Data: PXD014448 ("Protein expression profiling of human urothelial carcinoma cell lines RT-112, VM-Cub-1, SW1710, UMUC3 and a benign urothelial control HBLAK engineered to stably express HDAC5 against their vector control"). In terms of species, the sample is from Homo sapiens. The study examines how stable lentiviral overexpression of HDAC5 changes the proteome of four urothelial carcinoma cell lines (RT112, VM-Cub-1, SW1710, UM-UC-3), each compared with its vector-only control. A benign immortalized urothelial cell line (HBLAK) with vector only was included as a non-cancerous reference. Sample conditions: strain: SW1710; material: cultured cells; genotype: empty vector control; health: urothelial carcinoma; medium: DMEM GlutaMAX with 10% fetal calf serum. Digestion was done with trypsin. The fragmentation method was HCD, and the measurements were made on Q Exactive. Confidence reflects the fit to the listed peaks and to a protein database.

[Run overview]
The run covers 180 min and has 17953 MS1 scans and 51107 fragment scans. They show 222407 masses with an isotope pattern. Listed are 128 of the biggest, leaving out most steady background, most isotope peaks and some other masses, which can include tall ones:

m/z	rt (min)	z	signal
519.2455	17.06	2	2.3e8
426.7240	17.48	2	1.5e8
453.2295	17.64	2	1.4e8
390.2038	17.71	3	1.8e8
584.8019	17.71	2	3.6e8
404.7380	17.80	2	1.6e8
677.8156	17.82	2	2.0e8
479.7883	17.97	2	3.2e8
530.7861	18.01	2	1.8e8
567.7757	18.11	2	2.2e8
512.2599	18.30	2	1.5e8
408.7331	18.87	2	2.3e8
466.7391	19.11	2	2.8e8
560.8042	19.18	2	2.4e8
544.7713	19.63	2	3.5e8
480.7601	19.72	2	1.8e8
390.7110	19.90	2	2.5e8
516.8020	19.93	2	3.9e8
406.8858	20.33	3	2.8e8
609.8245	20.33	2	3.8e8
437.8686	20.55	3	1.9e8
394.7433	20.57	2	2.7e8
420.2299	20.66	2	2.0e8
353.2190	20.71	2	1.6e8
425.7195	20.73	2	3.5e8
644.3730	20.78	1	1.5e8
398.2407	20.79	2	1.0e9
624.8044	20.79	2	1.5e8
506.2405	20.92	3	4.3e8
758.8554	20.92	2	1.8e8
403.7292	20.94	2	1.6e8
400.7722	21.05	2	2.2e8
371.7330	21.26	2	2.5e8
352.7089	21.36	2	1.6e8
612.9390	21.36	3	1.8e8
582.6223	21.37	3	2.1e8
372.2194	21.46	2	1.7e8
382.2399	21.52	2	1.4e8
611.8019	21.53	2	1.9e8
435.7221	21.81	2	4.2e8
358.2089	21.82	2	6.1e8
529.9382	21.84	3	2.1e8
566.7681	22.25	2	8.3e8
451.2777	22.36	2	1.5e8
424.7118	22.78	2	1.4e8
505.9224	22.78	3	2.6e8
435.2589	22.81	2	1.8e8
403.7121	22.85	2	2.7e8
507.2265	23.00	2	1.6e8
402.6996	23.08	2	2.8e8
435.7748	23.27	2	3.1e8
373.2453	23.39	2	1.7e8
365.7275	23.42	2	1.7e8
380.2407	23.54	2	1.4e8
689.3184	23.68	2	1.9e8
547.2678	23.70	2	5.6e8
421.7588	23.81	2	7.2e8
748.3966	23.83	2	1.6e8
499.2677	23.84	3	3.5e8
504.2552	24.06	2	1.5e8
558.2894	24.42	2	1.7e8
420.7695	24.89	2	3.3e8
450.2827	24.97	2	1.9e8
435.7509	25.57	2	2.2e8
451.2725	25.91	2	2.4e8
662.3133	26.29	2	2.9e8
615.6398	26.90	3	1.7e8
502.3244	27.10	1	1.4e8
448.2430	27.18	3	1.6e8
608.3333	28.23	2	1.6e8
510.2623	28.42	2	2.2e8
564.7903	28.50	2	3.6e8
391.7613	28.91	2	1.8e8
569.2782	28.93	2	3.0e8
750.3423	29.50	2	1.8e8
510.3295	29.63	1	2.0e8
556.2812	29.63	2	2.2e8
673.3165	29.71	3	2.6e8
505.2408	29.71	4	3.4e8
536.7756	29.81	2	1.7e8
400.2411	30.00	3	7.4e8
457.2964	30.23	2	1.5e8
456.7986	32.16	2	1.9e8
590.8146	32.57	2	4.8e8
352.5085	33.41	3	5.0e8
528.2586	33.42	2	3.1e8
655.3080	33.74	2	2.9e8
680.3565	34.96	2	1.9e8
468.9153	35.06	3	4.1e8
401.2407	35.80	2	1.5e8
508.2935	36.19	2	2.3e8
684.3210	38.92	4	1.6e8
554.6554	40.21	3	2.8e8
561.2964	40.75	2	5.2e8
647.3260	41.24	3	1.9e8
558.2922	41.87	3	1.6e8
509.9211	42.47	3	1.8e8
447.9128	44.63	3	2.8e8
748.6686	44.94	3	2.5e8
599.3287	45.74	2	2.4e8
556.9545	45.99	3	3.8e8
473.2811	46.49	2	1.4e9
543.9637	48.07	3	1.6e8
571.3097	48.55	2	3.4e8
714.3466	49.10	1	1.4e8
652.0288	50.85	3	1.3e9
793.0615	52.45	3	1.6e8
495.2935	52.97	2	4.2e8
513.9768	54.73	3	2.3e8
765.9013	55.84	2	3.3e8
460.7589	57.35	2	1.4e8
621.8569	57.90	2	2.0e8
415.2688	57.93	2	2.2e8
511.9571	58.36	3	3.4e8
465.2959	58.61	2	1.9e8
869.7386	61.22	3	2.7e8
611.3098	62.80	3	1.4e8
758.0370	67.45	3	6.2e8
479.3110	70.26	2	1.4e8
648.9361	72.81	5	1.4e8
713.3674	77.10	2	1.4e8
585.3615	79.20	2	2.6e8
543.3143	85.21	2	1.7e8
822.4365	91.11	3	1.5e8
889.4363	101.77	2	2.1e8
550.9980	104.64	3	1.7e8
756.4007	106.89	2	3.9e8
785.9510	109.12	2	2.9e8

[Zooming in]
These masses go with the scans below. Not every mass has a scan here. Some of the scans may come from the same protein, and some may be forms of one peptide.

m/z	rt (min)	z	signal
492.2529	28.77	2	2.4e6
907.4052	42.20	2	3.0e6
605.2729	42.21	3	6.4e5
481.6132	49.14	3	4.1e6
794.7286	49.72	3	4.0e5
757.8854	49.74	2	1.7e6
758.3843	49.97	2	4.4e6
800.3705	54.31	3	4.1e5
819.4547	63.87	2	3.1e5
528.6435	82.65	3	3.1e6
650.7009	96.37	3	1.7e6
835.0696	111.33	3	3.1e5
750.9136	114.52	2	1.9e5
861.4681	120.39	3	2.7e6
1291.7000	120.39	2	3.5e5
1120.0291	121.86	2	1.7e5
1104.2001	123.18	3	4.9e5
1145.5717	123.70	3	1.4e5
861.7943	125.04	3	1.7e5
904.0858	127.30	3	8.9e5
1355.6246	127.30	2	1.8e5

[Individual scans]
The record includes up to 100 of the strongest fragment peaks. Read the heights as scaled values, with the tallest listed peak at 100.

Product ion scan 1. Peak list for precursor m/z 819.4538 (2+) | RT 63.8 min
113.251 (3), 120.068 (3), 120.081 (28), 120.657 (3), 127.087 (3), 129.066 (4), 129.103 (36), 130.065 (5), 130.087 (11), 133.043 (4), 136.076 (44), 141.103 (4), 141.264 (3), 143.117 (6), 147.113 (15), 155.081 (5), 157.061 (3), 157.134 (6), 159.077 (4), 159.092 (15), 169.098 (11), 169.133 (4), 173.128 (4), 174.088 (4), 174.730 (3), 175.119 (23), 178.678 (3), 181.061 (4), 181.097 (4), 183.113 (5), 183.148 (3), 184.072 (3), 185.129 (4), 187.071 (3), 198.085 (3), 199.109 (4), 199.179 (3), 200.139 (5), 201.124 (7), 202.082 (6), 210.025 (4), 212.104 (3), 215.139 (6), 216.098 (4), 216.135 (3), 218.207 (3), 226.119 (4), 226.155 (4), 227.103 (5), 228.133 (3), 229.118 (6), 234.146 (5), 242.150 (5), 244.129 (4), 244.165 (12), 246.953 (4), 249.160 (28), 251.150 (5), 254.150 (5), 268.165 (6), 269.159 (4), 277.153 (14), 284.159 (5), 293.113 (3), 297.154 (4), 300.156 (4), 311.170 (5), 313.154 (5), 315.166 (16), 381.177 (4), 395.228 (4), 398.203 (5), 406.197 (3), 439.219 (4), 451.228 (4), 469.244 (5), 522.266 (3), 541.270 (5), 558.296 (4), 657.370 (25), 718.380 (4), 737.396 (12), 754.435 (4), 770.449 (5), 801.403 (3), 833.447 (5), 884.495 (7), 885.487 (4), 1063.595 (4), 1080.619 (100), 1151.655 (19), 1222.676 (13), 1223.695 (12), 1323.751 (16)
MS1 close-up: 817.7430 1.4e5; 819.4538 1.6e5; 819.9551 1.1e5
Proposed sequence: NSLTAAPVNLPGTNLR 0.99
Fragment annotation: 174.09 [a2]; 175.12 [y1]; 184.07 [b2-H2O]; 202.08 [b2]; 226.12 [int. TAA-H2O]; 244.13 [int. TAA]; 268.17 [int. APV]; 297.15 [b3-H2O]; 311.17 [int. PVN]; 315.17 [b3]; 398.20 [b4-H2O]; 469.24 [b5-H2O]; 541.27 [b6-NH3]; 558.30 [b6]; 657.37 [y6]; 737.40 [b8-NH3]; 770.45 [y7]; 884.50 [y8]; 1063.60 [y10-NH3]; 1080.62 [y10]; 1151.66 [y11]; 1222.68 [y12]; 1323.75 [y13]

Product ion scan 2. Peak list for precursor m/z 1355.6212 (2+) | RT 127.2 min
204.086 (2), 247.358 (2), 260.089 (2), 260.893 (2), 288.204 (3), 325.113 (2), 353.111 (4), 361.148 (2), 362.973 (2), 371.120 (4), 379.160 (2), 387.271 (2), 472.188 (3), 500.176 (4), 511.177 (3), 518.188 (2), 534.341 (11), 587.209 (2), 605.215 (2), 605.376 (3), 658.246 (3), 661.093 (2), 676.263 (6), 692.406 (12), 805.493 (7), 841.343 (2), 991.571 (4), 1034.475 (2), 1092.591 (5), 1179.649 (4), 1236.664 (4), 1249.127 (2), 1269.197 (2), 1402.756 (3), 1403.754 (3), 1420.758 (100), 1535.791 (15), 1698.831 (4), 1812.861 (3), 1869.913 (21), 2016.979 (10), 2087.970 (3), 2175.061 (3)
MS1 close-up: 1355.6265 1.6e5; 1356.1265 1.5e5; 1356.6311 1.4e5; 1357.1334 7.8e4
Proposed sequence: EDGSFSAFGNYDPSGSTWLSAFVLR 0.99
Fragment annotation: 260.09 [int. DGS]; 288.20 [y2]; 371.12 [b4-H2O]; 379.16 [int. GSFS]; 387.27 [y3]; 518.19 [b5-H2O]; 534.34 [y4]; 605.22 [b6-H2O]; 605.38 [y5]; 676.26 [b7-H2O]; 692.41 [y6]; 805.49 [y7]; 841.34 [b8]; 991.57 [y8]; 1179.65 [y10]; 1236.66 [y11]; 1402.76 [y13-H2O]; 1403.75 [y13-NH3]; 1420.76 [y13]; 1535.79 [y14]; 1698.83 [y15]; 1812.86 [y16]; 1869.91 [y17]; 2016.98 [y18]; 2175.06 [y20]

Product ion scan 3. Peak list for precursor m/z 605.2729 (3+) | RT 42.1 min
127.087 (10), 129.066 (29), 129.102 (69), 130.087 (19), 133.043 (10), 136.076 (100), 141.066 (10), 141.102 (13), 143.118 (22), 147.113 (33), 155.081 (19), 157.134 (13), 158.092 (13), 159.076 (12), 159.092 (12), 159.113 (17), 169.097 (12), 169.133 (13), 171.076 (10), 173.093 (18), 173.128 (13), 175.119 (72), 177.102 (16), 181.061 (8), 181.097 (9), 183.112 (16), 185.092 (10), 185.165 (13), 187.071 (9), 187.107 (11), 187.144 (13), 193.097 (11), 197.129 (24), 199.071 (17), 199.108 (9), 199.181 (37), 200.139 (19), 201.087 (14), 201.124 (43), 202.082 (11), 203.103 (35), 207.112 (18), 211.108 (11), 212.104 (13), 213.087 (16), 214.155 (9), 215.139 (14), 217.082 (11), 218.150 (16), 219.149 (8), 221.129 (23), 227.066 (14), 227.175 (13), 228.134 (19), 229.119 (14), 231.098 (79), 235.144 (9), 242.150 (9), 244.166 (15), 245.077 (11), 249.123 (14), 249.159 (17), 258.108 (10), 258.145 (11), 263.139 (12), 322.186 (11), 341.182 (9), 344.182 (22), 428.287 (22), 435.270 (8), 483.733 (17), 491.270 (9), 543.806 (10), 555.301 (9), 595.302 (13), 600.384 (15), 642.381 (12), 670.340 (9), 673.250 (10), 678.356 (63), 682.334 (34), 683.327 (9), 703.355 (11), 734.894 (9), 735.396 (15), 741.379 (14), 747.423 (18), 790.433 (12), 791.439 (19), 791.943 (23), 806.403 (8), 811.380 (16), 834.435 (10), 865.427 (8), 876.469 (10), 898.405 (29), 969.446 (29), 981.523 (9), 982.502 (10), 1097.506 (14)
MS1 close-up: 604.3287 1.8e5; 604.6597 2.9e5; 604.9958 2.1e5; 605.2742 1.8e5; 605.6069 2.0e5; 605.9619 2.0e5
Proposed sequence: GAEDGTSVQASESC[+57.0215]LFR 0.99
Fragment annotation: 129.07 [b2]; 133.04 [imm. C(cam)]; 158.09 [y1-NH3]; 175.12 [y1]; 258.11 [b3]; 322.19 [y2]; 435.27 [y3]; 595.30 [y4]; 682.33 [y5]; 811.38 [y6]; 898.41 [y7]; 969.45 [y8]; 1097.51 [y9]

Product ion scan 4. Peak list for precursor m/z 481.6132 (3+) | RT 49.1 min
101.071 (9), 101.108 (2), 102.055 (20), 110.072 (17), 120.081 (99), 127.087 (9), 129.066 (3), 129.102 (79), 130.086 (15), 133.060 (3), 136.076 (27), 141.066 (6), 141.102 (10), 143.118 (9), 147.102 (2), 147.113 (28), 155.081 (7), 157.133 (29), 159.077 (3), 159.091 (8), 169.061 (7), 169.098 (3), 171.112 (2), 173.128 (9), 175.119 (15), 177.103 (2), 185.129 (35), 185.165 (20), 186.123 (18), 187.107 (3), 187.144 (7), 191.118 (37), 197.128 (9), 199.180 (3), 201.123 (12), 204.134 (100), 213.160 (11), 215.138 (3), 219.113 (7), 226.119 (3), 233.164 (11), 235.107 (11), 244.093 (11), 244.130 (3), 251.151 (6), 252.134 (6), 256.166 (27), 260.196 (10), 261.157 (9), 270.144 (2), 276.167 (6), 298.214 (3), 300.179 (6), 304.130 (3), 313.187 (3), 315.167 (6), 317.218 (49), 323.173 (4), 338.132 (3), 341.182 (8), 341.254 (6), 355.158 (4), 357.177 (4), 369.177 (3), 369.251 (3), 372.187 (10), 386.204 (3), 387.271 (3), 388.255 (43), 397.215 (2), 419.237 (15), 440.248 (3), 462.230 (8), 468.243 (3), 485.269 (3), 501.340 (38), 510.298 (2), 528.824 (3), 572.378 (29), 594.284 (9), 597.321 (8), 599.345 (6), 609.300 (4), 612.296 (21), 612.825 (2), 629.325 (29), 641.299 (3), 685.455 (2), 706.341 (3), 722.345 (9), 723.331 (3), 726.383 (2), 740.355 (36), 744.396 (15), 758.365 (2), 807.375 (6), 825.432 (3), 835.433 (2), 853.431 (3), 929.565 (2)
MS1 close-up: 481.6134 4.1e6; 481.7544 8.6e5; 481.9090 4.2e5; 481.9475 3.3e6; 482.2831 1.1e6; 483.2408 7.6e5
Proposed sequence: EGSLKDQLALAIGK 0.99
Fragment annotation: 101.07 [imm. Q]; 101.11 [imm. K]; 102.06 [a1]; 129.10 [y1-H2O]; 130.09 [y1-NH3]; 147.11 [y1]; 159.08 [a2]; 169.06 [b2-H2O]; 186.12 [y2-H2O]; 187.11 [y2-NH3]; 204.13 [y2]; 256.17 [int. ALA]; 298.21 [int. LAL]; 313.19 [int. QLA]; 317.22 [y3]; 357.18 [int. DQL]; 369.18 [b4-H2O]; 369.25 [int. LALA]; 372.19 [int. KDQ]; 388.26 [y4]; 485.27 [int. LKDQ]; 501.34 [y5]; 528.82 [y10(2+)]; 572.38 [y6]; 612.30 [b6-H2O]; 685.46 [y7]; 740.36 [b7-H2O]; 758.37 [b7]

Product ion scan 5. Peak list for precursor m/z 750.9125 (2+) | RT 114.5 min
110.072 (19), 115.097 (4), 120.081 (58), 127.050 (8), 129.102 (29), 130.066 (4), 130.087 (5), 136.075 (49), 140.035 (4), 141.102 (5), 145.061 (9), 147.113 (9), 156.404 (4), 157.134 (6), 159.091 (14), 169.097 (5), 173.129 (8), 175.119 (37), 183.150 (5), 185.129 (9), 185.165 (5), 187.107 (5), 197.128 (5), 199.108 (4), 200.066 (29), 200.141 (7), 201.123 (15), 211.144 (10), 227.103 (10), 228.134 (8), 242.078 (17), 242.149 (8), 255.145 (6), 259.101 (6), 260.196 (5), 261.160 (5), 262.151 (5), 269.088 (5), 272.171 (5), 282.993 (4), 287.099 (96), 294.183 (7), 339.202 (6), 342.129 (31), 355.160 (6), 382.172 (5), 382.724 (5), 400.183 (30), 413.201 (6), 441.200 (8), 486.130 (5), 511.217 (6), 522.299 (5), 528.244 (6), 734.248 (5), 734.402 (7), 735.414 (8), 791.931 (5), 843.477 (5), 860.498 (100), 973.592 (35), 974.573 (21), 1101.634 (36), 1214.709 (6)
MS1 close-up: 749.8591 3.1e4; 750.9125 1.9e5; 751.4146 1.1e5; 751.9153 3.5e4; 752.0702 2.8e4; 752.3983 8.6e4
Proposed sequence: [+57.0215]-DNLQLPLQFLSR 0.50; alternatively D[+57.0215]NLQLPLQFLSR 0.05; alternatively something else 0.45
Fragment annotation (best match): 120.08 [imm. F]; 145.06 [a1]; 173.13 [int. LS-CO]; 175.12 [y1]; 183.15 [int. LP-CO]; 200.14 [int. NL-CO]; 201.12 [int. LS]; 211.14 [int. LP]; 228.13 [int. NL]; 242.15 [int. LQ]; 259.10 [a2]; 261.16 [int. FL]; 262.15 [y2]; 269.09 [b2-H2O]; 287.10 [b2]; 339.20 [int. QLP]; 382.17 [b3-H2O]; 400.18 [b3]; 511.22 [b4-NH3]; 522.30 [y4]; 528.24 [b4]; 843.48 [y7-NH3]; 860.50 [y7]; 973.59 [y8]; 1101.63 [y9]; 1214.71 [y10]

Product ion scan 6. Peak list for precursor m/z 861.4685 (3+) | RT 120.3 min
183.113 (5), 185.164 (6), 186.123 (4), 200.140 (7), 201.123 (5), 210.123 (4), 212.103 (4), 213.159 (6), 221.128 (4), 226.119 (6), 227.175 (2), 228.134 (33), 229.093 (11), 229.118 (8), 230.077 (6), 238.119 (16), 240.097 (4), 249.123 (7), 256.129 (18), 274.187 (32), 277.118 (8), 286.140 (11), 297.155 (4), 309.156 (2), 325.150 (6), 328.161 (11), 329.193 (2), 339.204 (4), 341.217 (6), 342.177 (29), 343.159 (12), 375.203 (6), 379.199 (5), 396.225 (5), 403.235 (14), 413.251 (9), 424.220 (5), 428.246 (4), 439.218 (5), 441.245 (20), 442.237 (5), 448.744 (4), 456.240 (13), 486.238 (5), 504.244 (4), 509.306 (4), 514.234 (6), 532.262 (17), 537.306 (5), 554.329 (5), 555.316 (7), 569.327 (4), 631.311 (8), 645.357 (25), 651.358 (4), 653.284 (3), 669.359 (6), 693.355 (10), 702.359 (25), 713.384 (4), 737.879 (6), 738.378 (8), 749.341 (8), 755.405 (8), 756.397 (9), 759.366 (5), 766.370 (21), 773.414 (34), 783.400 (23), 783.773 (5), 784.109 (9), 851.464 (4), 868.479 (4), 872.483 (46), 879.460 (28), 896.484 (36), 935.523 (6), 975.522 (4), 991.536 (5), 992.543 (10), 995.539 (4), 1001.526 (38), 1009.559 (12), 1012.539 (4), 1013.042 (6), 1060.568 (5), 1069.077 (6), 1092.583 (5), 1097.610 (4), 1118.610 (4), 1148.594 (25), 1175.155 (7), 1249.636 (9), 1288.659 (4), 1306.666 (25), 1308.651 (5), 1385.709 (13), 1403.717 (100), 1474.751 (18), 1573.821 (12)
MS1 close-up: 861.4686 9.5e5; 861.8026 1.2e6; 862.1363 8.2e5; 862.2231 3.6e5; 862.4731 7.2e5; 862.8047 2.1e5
Proposed sequence: INNVIDNLIVAPGTFEVQIEEVR 0.99
Fragment annotation: 185.16 [int. VI-CO]; 200.14 [a2]; 201.12 [int. ID-CO]; 210.12 [b2-H2O]; 213.16 [int. VI]; 221.13 [int. TF-CO]; 226.12 [int. APG]; 227.18 [int. LI]; 228.13 [b2]; 229.09 [int. NN]; 229.12 [int. ID]; 230.08 [int. DN]; 238.12 [int. PGT-H2O]; 249.12 [int. TF]; 256.13 [int. PGT]; 274.19 [y2]; 277.12 [int. FE]; 325.15 [b3-NH3]; 328.16 [int. NNV]; 341.22 [int. NLI]; 342.18 [b3]; 343.16 [int. IDN]; 413.25 [a4]; 424.22 [b4-NH3]; 441.25 [b4]; 504.24 [int. FEVQ]; 537.31 [b5-NH3]; 554.33 [b5]; 631.31 [int. PGTFEV]; 645.36 [y5]; 669.36 [b6]; 693.36 [y12-H2O(2+)]; 702.36 [y12(2+)]; 737.88 [y13(2+)]; 738.38 [y13(2+)+i]; 755.41 [y6-H2O]; 766.37 [b7-NH3]; 773.41 [y6]; 783.40 [b7]; 872.48 [y7]; 879.46 [b8-NH3]; 896.48 [b8]; 992.54 [b9-NH3]; 1001.53 [y8]; 1009.56 [b9]; 1148.59 [y9]; 1249.64 [y10]; 1288.66 [y11-H2O]; 1306.67 [y11]; 1385.71 [y12-H2O]; 1403.72 [y12]; 1474.75 [y13]; 1573.82 [y14]

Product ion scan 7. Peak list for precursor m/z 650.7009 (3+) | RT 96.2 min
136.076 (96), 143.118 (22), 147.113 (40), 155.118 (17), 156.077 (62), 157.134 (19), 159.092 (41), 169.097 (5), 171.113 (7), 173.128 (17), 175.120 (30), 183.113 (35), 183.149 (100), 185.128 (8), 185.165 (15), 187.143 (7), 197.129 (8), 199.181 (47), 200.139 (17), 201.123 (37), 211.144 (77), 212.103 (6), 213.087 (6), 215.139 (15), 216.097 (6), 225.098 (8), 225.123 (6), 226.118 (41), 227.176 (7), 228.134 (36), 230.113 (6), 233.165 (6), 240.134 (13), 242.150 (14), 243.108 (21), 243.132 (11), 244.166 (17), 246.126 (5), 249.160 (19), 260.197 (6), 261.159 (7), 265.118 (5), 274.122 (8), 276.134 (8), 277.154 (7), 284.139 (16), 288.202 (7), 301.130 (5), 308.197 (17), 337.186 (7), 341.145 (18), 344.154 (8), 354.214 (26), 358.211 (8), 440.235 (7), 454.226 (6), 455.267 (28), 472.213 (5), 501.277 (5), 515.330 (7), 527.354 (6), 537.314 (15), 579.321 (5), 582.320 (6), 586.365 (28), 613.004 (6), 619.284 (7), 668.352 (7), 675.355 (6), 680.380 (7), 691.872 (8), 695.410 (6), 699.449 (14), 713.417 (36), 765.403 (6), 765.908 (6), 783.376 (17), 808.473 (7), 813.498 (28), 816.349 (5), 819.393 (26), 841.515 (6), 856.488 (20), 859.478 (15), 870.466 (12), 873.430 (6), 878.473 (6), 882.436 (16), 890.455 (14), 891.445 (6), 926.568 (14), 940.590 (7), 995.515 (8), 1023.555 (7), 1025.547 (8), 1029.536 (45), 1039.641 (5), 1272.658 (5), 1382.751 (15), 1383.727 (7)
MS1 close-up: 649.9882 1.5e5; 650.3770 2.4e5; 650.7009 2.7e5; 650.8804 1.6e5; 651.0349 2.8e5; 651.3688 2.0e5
Proposed sequence: unidentified

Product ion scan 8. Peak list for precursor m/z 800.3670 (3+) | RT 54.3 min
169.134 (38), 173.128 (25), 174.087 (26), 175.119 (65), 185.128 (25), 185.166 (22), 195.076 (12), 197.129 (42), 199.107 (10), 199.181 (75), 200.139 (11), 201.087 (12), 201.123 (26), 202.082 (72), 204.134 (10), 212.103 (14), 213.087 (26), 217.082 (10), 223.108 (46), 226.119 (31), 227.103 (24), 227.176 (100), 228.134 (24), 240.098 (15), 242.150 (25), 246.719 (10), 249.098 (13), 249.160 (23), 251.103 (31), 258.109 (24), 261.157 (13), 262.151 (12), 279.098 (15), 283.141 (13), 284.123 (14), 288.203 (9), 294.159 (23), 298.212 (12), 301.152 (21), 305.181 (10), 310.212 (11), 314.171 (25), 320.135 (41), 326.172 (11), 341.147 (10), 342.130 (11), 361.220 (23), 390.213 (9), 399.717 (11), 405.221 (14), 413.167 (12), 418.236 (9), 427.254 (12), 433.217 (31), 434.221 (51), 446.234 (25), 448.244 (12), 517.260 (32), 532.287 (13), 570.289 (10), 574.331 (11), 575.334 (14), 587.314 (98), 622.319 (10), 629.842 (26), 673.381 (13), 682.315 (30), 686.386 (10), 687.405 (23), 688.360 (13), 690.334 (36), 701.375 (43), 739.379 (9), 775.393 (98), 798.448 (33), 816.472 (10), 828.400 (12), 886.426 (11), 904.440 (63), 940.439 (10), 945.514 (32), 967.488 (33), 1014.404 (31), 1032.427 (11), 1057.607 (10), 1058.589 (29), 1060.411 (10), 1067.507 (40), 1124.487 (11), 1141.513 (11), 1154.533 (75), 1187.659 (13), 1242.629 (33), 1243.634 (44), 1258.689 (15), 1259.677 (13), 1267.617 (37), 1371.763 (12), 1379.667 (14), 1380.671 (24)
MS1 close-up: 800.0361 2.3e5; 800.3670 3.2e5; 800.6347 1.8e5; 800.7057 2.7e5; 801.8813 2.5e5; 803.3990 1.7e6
Proposed sequence: NSVDEQEETVISYESTPEVSR as its M+1 isotope 0.98
Fragment annotation: 174.09 [a2]; 175.12 [y1]; 202.08 [b2]; 262.15 [y2]; 283.14 [b3-H2O]; 284.12 [b3-NH3]; 294.16 [y5(2+)]; 301.15 [b3]; 326.17 [int. PEV]; 361.22 [y3]; 570.29 [y5-NH3]; 587.31 [y5]; 688.36 [y6]; 775.39 [y7]; 886.43 [y8-H2O]; 904.44 [y8]; 1014.40 [b9-H2O]; 1032.43 [b9]; 1067.51 [y9]; 1154.53 [y10]; 1267.62 [y11]

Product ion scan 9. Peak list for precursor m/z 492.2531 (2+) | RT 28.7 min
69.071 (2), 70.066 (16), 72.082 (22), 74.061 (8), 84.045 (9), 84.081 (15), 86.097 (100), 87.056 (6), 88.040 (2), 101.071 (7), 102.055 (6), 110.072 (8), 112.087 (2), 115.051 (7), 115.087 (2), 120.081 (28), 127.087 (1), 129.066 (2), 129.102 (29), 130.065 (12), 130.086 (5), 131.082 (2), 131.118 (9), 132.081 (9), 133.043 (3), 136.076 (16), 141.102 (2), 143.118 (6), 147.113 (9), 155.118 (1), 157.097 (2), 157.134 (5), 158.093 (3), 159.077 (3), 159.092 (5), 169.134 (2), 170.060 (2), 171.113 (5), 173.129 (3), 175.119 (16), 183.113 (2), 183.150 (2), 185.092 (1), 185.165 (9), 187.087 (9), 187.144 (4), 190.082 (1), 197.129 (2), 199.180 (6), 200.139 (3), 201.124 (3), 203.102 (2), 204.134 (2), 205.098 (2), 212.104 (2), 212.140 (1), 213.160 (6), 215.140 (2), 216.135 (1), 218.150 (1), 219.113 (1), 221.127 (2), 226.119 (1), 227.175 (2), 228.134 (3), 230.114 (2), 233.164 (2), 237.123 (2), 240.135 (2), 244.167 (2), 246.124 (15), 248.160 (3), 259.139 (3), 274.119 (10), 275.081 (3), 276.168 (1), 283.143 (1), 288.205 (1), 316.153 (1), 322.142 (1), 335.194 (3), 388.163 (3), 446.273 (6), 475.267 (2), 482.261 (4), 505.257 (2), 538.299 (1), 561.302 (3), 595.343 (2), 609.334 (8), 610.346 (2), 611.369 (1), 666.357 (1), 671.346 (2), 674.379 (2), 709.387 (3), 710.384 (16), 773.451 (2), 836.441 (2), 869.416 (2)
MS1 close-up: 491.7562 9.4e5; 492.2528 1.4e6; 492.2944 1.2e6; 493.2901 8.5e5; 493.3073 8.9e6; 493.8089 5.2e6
Proposed sequence: SWTYGITR 0.99
Fragment annotation: 74.06 [imm. T]; 86.10 [imm. L/I]; 112.09 [imm. R-NH3]; 136.08 [imm. Y]; 158.09 [y1-NH3]; 159.09 [imm. W]; 175.12 [y1]; 246.12 [a2]; 259.14 [y2-NH3]; 274.12 [b2]; 276.17 [y2]; 322.14 [int. TYG]; 446.27 [y4]; 609.33 [y5]; 710.38 [y6]

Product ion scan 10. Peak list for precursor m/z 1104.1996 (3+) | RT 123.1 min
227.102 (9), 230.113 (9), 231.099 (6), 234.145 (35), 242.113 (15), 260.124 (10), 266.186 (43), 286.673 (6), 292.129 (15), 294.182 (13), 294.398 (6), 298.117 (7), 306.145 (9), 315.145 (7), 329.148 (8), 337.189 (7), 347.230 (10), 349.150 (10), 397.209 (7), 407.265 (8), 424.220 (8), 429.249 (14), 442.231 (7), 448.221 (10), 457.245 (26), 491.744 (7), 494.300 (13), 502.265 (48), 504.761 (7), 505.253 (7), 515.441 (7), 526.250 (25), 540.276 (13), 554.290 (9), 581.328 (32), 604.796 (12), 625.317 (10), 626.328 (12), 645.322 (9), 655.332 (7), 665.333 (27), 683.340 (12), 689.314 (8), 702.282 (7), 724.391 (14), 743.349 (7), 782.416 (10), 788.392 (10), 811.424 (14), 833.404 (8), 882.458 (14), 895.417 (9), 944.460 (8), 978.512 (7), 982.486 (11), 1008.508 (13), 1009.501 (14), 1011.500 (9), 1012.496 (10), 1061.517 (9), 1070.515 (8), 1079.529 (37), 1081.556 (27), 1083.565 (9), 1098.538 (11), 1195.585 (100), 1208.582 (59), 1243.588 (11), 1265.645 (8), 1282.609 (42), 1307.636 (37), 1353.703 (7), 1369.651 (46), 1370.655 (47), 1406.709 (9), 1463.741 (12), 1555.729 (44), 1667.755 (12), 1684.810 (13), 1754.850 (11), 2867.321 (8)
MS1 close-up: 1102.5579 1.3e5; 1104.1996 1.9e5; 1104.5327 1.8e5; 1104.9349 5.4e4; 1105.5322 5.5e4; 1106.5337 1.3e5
Proposed sequence: no confident match

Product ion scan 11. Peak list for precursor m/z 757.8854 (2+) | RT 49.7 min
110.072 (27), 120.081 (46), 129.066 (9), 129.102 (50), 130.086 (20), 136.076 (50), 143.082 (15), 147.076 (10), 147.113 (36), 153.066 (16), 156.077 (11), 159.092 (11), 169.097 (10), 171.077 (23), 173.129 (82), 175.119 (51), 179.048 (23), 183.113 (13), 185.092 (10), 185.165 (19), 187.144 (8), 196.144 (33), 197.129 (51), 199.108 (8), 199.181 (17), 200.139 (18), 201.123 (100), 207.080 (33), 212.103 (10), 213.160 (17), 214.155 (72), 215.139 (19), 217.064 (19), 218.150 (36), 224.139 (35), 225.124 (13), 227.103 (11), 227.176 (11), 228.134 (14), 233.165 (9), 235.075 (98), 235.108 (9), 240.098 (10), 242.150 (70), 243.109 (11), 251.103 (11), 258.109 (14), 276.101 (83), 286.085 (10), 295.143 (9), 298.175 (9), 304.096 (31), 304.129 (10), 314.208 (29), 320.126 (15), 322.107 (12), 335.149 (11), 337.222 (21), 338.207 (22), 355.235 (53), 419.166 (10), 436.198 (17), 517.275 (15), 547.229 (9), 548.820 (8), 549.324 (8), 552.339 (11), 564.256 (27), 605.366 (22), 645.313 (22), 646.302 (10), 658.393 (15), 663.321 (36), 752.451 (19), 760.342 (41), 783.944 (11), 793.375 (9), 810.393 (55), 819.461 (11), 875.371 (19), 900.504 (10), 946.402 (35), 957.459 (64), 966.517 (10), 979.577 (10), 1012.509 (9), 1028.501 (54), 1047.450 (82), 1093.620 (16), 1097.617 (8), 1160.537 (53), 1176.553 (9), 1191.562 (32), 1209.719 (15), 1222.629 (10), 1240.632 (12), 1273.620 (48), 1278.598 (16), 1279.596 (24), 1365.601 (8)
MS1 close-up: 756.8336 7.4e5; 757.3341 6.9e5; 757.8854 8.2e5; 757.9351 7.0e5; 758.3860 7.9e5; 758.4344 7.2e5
Proposed sequence: QIIEDNPLGSLC[+57.0215]R 0.90
Fragment annotation: 175.12 [y1]; 214.16 [a2]; 224.14 [b2-H2O]; 225.12 [b2-NH3]; 242.15 [b2]; 335.15 [y2]; 337.22 [b3-H2O]; 338.21 [b3-NH3]; 355.24 [b3]; 793.38 [b7-NH3]; 810.39 [b7]; 1160.54 [y10]; 1273.62 [y11]
Likely co-fragmented peptide: M[+15.9949]SSYAFFVQTC[+57.0215]R, 2+, precursor 756.84. Ions: 235.08 [b2]; 322.11 [b3]; 436.20 [y3]; 564.26 [y4]; 663.32 [y5]; 957.46 [y7]; 1028.50 [y8]; 1191.56 [y9]; 1278.60 [y10]

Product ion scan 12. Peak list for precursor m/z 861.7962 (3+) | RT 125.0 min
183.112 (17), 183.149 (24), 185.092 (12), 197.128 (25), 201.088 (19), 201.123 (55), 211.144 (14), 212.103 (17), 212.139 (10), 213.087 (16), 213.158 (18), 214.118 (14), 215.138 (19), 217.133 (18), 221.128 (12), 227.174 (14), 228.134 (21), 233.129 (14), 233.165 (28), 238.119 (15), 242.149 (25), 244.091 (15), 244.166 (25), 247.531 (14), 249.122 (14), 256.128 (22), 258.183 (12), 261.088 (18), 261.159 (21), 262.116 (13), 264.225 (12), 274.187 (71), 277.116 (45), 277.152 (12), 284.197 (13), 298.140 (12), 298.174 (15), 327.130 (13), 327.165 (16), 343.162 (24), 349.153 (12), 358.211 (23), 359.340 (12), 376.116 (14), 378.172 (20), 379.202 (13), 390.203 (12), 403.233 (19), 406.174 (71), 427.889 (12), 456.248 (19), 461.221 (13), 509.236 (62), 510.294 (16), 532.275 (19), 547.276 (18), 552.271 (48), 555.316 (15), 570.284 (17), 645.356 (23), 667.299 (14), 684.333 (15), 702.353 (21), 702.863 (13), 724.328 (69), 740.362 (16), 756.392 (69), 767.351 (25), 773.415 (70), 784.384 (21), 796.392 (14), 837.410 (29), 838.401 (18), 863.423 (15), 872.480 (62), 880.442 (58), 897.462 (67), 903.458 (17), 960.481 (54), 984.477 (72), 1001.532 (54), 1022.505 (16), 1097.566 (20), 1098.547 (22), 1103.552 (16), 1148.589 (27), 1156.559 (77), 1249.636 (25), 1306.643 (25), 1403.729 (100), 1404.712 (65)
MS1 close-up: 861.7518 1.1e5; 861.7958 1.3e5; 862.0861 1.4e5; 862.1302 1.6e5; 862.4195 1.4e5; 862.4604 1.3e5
Against scan 6, the neutral mass is about 0.98 Da heavier. Shared peaks include that scan's y6, y7, y8, y9, y10, y11, y12 and y12(2+). Shifted by that mass: scan 6's b3 to 343.16, b5 to 555.32, b7 to 784.38, b8 to 897.46.
Proposed sequence: INN[+0.9840]VIDNLIVAPGTFEVQIEEVR 0.85; alternatively IN[+0.9840]NVIDNLIVAPGTFEVQIEEVR 0.10
Fragment annotation (best match): 228.13 [b2]; 238.12 [int. PGT-H2O]; 256.13 [int. PGT]; 274.19 [y2]; 284.20 [int. IVA]; 327.17 [int. APGT]; 343.16 [b3]; 403.23 [y3]; 456.25 [int. IDNL]; 532.28 [y4]; 555.32 [b5]; 645.36 [y5]; 702.35 [y12(2+)]; 756.39 [y6-NH3]; 767.35 [b7-NH3]; 773.42 [y6]; 784.38 [b7]; 872.48 [y7]; 880.44 [b8-NH3]; 897.46 [b8]; 1001.53 [y8]; 1148.59 [y9]; 1249.64 [y10]; 1306.64 [y11]; 1403.73 [y12]

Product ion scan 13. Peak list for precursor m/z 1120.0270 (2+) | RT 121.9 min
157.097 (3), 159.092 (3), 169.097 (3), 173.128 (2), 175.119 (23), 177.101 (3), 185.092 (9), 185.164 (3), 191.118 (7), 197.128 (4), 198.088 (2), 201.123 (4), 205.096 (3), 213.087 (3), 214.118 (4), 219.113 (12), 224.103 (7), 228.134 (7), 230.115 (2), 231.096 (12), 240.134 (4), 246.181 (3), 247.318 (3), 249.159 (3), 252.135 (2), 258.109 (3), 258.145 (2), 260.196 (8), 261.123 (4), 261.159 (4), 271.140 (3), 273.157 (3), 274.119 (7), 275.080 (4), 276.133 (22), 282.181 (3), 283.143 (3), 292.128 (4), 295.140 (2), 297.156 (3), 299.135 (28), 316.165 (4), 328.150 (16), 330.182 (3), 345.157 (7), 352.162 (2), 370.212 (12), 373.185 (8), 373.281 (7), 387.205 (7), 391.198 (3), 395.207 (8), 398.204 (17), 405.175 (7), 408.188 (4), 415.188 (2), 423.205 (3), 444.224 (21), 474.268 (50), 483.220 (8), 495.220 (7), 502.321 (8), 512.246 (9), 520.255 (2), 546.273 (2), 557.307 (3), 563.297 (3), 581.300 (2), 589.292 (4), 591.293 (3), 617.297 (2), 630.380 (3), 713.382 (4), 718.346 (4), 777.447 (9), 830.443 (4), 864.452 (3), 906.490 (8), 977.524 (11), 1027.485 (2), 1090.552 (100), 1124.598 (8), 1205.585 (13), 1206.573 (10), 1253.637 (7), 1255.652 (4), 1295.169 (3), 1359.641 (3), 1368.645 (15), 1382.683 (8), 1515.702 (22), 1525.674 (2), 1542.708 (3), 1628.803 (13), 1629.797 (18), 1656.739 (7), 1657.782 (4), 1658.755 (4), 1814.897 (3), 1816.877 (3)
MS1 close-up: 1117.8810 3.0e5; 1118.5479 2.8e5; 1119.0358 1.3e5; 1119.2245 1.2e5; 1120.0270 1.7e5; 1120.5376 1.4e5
Proposed sequence: [+43.0058]-AAPSGGVNC[+57.0215]EEFAEFQELLK 0.40; alternatively something else 0.60
Fragment annotation: 260.20 [y2]; 283.14 [b3]; 352.16 [b4-H2O]; 373.28 [y3]; 502.32 [y4]; 630.38 [y5]; 777.45 [y6]; 906.49 [y7]; 977.52 [y8]; 1027.49 [y18(2+)]; 1124.60 [y9]; 1253.64 [y10]; 1382.68 [y11]; 1525.67 [y12-NH3]; 1542.71 [y12]; 1656.74 [y13]

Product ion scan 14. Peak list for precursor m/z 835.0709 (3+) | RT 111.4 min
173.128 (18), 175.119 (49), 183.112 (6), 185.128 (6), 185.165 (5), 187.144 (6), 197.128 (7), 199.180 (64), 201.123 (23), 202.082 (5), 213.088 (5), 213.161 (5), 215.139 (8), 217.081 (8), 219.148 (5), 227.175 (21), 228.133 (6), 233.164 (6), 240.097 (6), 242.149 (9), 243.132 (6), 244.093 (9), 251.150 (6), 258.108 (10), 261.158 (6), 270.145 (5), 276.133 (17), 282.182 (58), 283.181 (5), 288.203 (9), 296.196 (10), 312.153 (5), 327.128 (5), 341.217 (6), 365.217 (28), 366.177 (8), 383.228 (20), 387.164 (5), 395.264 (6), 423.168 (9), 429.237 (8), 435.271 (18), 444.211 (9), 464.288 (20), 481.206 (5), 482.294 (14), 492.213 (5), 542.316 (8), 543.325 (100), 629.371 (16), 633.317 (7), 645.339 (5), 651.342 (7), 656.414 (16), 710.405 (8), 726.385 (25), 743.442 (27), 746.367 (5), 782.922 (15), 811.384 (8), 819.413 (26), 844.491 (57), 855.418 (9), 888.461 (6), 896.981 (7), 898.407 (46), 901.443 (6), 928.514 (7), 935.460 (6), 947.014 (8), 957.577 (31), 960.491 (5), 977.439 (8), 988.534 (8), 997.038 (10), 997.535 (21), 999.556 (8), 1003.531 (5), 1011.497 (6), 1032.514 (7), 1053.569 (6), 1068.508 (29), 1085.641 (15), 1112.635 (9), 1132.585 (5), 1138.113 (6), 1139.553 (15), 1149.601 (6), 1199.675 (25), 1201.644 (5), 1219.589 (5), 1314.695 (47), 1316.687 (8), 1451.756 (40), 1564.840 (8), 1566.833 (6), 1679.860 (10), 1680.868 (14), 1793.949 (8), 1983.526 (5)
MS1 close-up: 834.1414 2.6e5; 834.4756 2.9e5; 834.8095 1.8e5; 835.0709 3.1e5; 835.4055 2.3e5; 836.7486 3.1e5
Proposed sequence: VSEQFQQLFQEAGISC[+57.0215]TDFIR 0.90
Fragment annotation: 175.12 [y1]; 288.20 [y2]; 435.27 [y3]; 444.21 [b4]; 651.34 [y5]; 811.38 [y6]; 898.41 [y7]; 960.49 [b8]; 1011.50 [y8]; 1068.51 [y9]; 1139.55 [y10]
Likely co-fragmented peptide: LLPALTVLDIHDNQLTSLPSAIR, 3+, precursor 834.14. Ions: 227.18 [b2]; 395.26 [b4]; 543.33 [y5]; 743.44 [y7]; 844.49 [y8]; 957.58 [y9]; 1199.68 [y11]; 1314.70 [y12]; 1451.76 [y13]; 1564.84 [y14]; 1679.86 [y15]

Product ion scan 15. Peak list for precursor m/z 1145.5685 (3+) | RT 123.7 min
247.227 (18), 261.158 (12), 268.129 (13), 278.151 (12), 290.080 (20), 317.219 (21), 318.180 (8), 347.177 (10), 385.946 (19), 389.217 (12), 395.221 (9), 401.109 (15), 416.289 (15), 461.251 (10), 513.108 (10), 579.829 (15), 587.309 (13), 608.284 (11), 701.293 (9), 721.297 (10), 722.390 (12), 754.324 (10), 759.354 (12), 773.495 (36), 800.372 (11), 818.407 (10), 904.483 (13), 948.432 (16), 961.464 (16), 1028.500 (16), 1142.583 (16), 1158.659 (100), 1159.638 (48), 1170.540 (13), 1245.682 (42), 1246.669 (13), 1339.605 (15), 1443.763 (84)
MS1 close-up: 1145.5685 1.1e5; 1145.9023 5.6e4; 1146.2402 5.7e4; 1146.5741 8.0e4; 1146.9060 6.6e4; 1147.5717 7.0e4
Proposed sequence: VLEDEDVFLLEEC[+57.0215]ELGTPTSPGSGSPFLVAVK 0.90
Fragment annotation: 261.16 [int. FL]; 290.08 [int. EC[+57.0215]]; 317.22 [y3]; 416.29 [y4]; 579.83 [y12(2+)]; 701.29 [b6]; 722.39 [y15(2+)]; 773.50 [y7]; 800.37 [b7]; 1158.66 [y12]; 1245.68 [y13]; 1443.76 [y15]

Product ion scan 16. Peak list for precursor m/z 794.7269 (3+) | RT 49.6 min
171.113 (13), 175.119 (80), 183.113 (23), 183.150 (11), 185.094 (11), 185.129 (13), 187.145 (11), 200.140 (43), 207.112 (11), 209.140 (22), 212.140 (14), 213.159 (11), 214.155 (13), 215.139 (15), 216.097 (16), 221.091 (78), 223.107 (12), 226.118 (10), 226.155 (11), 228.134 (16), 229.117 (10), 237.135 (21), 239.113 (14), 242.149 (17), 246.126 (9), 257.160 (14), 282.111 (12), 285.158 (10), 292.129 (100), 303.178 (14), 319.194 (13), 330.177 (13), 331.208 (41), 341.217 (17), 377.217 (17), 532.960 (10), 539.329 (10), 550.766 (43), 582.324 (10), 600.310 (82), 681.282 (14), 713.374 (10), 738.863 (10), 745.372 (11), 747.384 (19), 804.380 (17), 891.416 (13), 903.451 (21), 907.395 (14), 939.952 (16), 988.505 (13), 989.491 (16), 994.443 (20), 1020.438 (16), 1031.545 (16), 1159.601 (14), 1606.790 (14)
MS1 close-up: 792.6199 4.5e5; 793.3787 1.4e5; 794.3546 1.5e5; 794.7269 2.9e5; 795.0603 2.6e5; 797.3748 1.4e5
Proposed sequence: YGALVIC[+57.0215]ETSEQKTNLEDVGR 0.99
Fragment annotation: 175.12 [y1]; 221.09 [b2]; 242.15 [int. GAL]; 292.13 [b3]; 331.21 [y3]; 341.22 [int. GALV]; 738.86 [y13(2+)]; 903.45 [y8]; 939.95 [y16(2+)]; 1031.55 [y9]; 1159.60 [y10]

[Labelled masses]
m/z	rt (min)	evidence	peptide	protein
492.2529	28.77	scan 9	SWTYGITR	PLEKHA5
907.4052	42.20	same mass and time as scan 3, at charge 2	GAEDGTSVQASESC[+57.0215]LFR	NPC1
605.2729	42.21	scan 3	GAEDGTSVQASESC[+57.0215]LFR	NPC1
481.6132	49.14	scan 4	EGSLKDQLALAIGK	TSFM
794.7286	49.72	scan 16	YGALVIC[+57.0215]ETSEQKTNLEDVGR	TSFM
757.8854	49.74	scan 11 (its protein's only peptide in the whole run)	QIIEDNPLGSLC[+57.0215]R	PLCG2 (rests on one peptide)
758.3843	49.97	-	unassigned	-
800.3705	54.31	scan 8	NSVDEQEETVISYESTPEVSR as its M+1 isotope	PLEKHA5
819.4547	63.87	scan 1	NSLTAAPVNLPGTNLR	FLRT3
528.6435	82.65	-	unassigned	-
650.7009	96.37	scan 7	unassigned	-
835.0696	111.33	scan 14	VSEQFQQLFQEAGISC[+57.0215]TDFIR	MARS2
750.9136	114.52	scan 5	[+57.0215]-DNLQLPLQFLSR (uncertain)	NPC1, if the peptide is right
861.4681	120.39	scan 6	INNVIDNLIVAPGTFEVQIEEVR	ILF2
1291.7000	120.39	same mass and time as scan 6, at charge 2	INNVIDNLIVAPGTFEVQIEEVR	ILF2
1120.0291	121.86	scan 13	[+43.0058]-AAPSGGVNC[+57.0215]EEFAEFQELLK (only a guess)	MIX23, if the peptide is right
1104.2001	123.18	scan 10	unassigned	-
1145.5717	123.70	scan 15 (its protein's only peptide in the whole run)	VLEDEDVFLLEEC[+57.0215]ELGTPTSPGSGSPFLVAVK	ABR (rests on one peptide)
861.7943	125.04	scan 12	INN[+0.9840]VIDNLIVAPGTFEVQIEEVR (site uncertain)	ILF2
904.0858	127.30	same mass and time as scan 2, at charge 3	EDGSFSAFGNYDPSGSTWLSAFVLR	CD109
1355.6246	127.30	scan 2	EDGSFSAFGNYDPSGSTWLSAFVLR	CD109

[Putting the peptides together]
- Scans 4 and 16: 2 peptides of Elongation factor Ts, mitochondrial (TSFM, P43897). These scans cover residues 179-192 and 234-254 of its 325 residues.
- Scans 8 and 9: 2 peptides of Pleckstrin homology domain-containing family A member 5 (PLEKHA5, Q9HAU0). These scans cover residues 15-22 and 1059-1079 of its 1116 residues.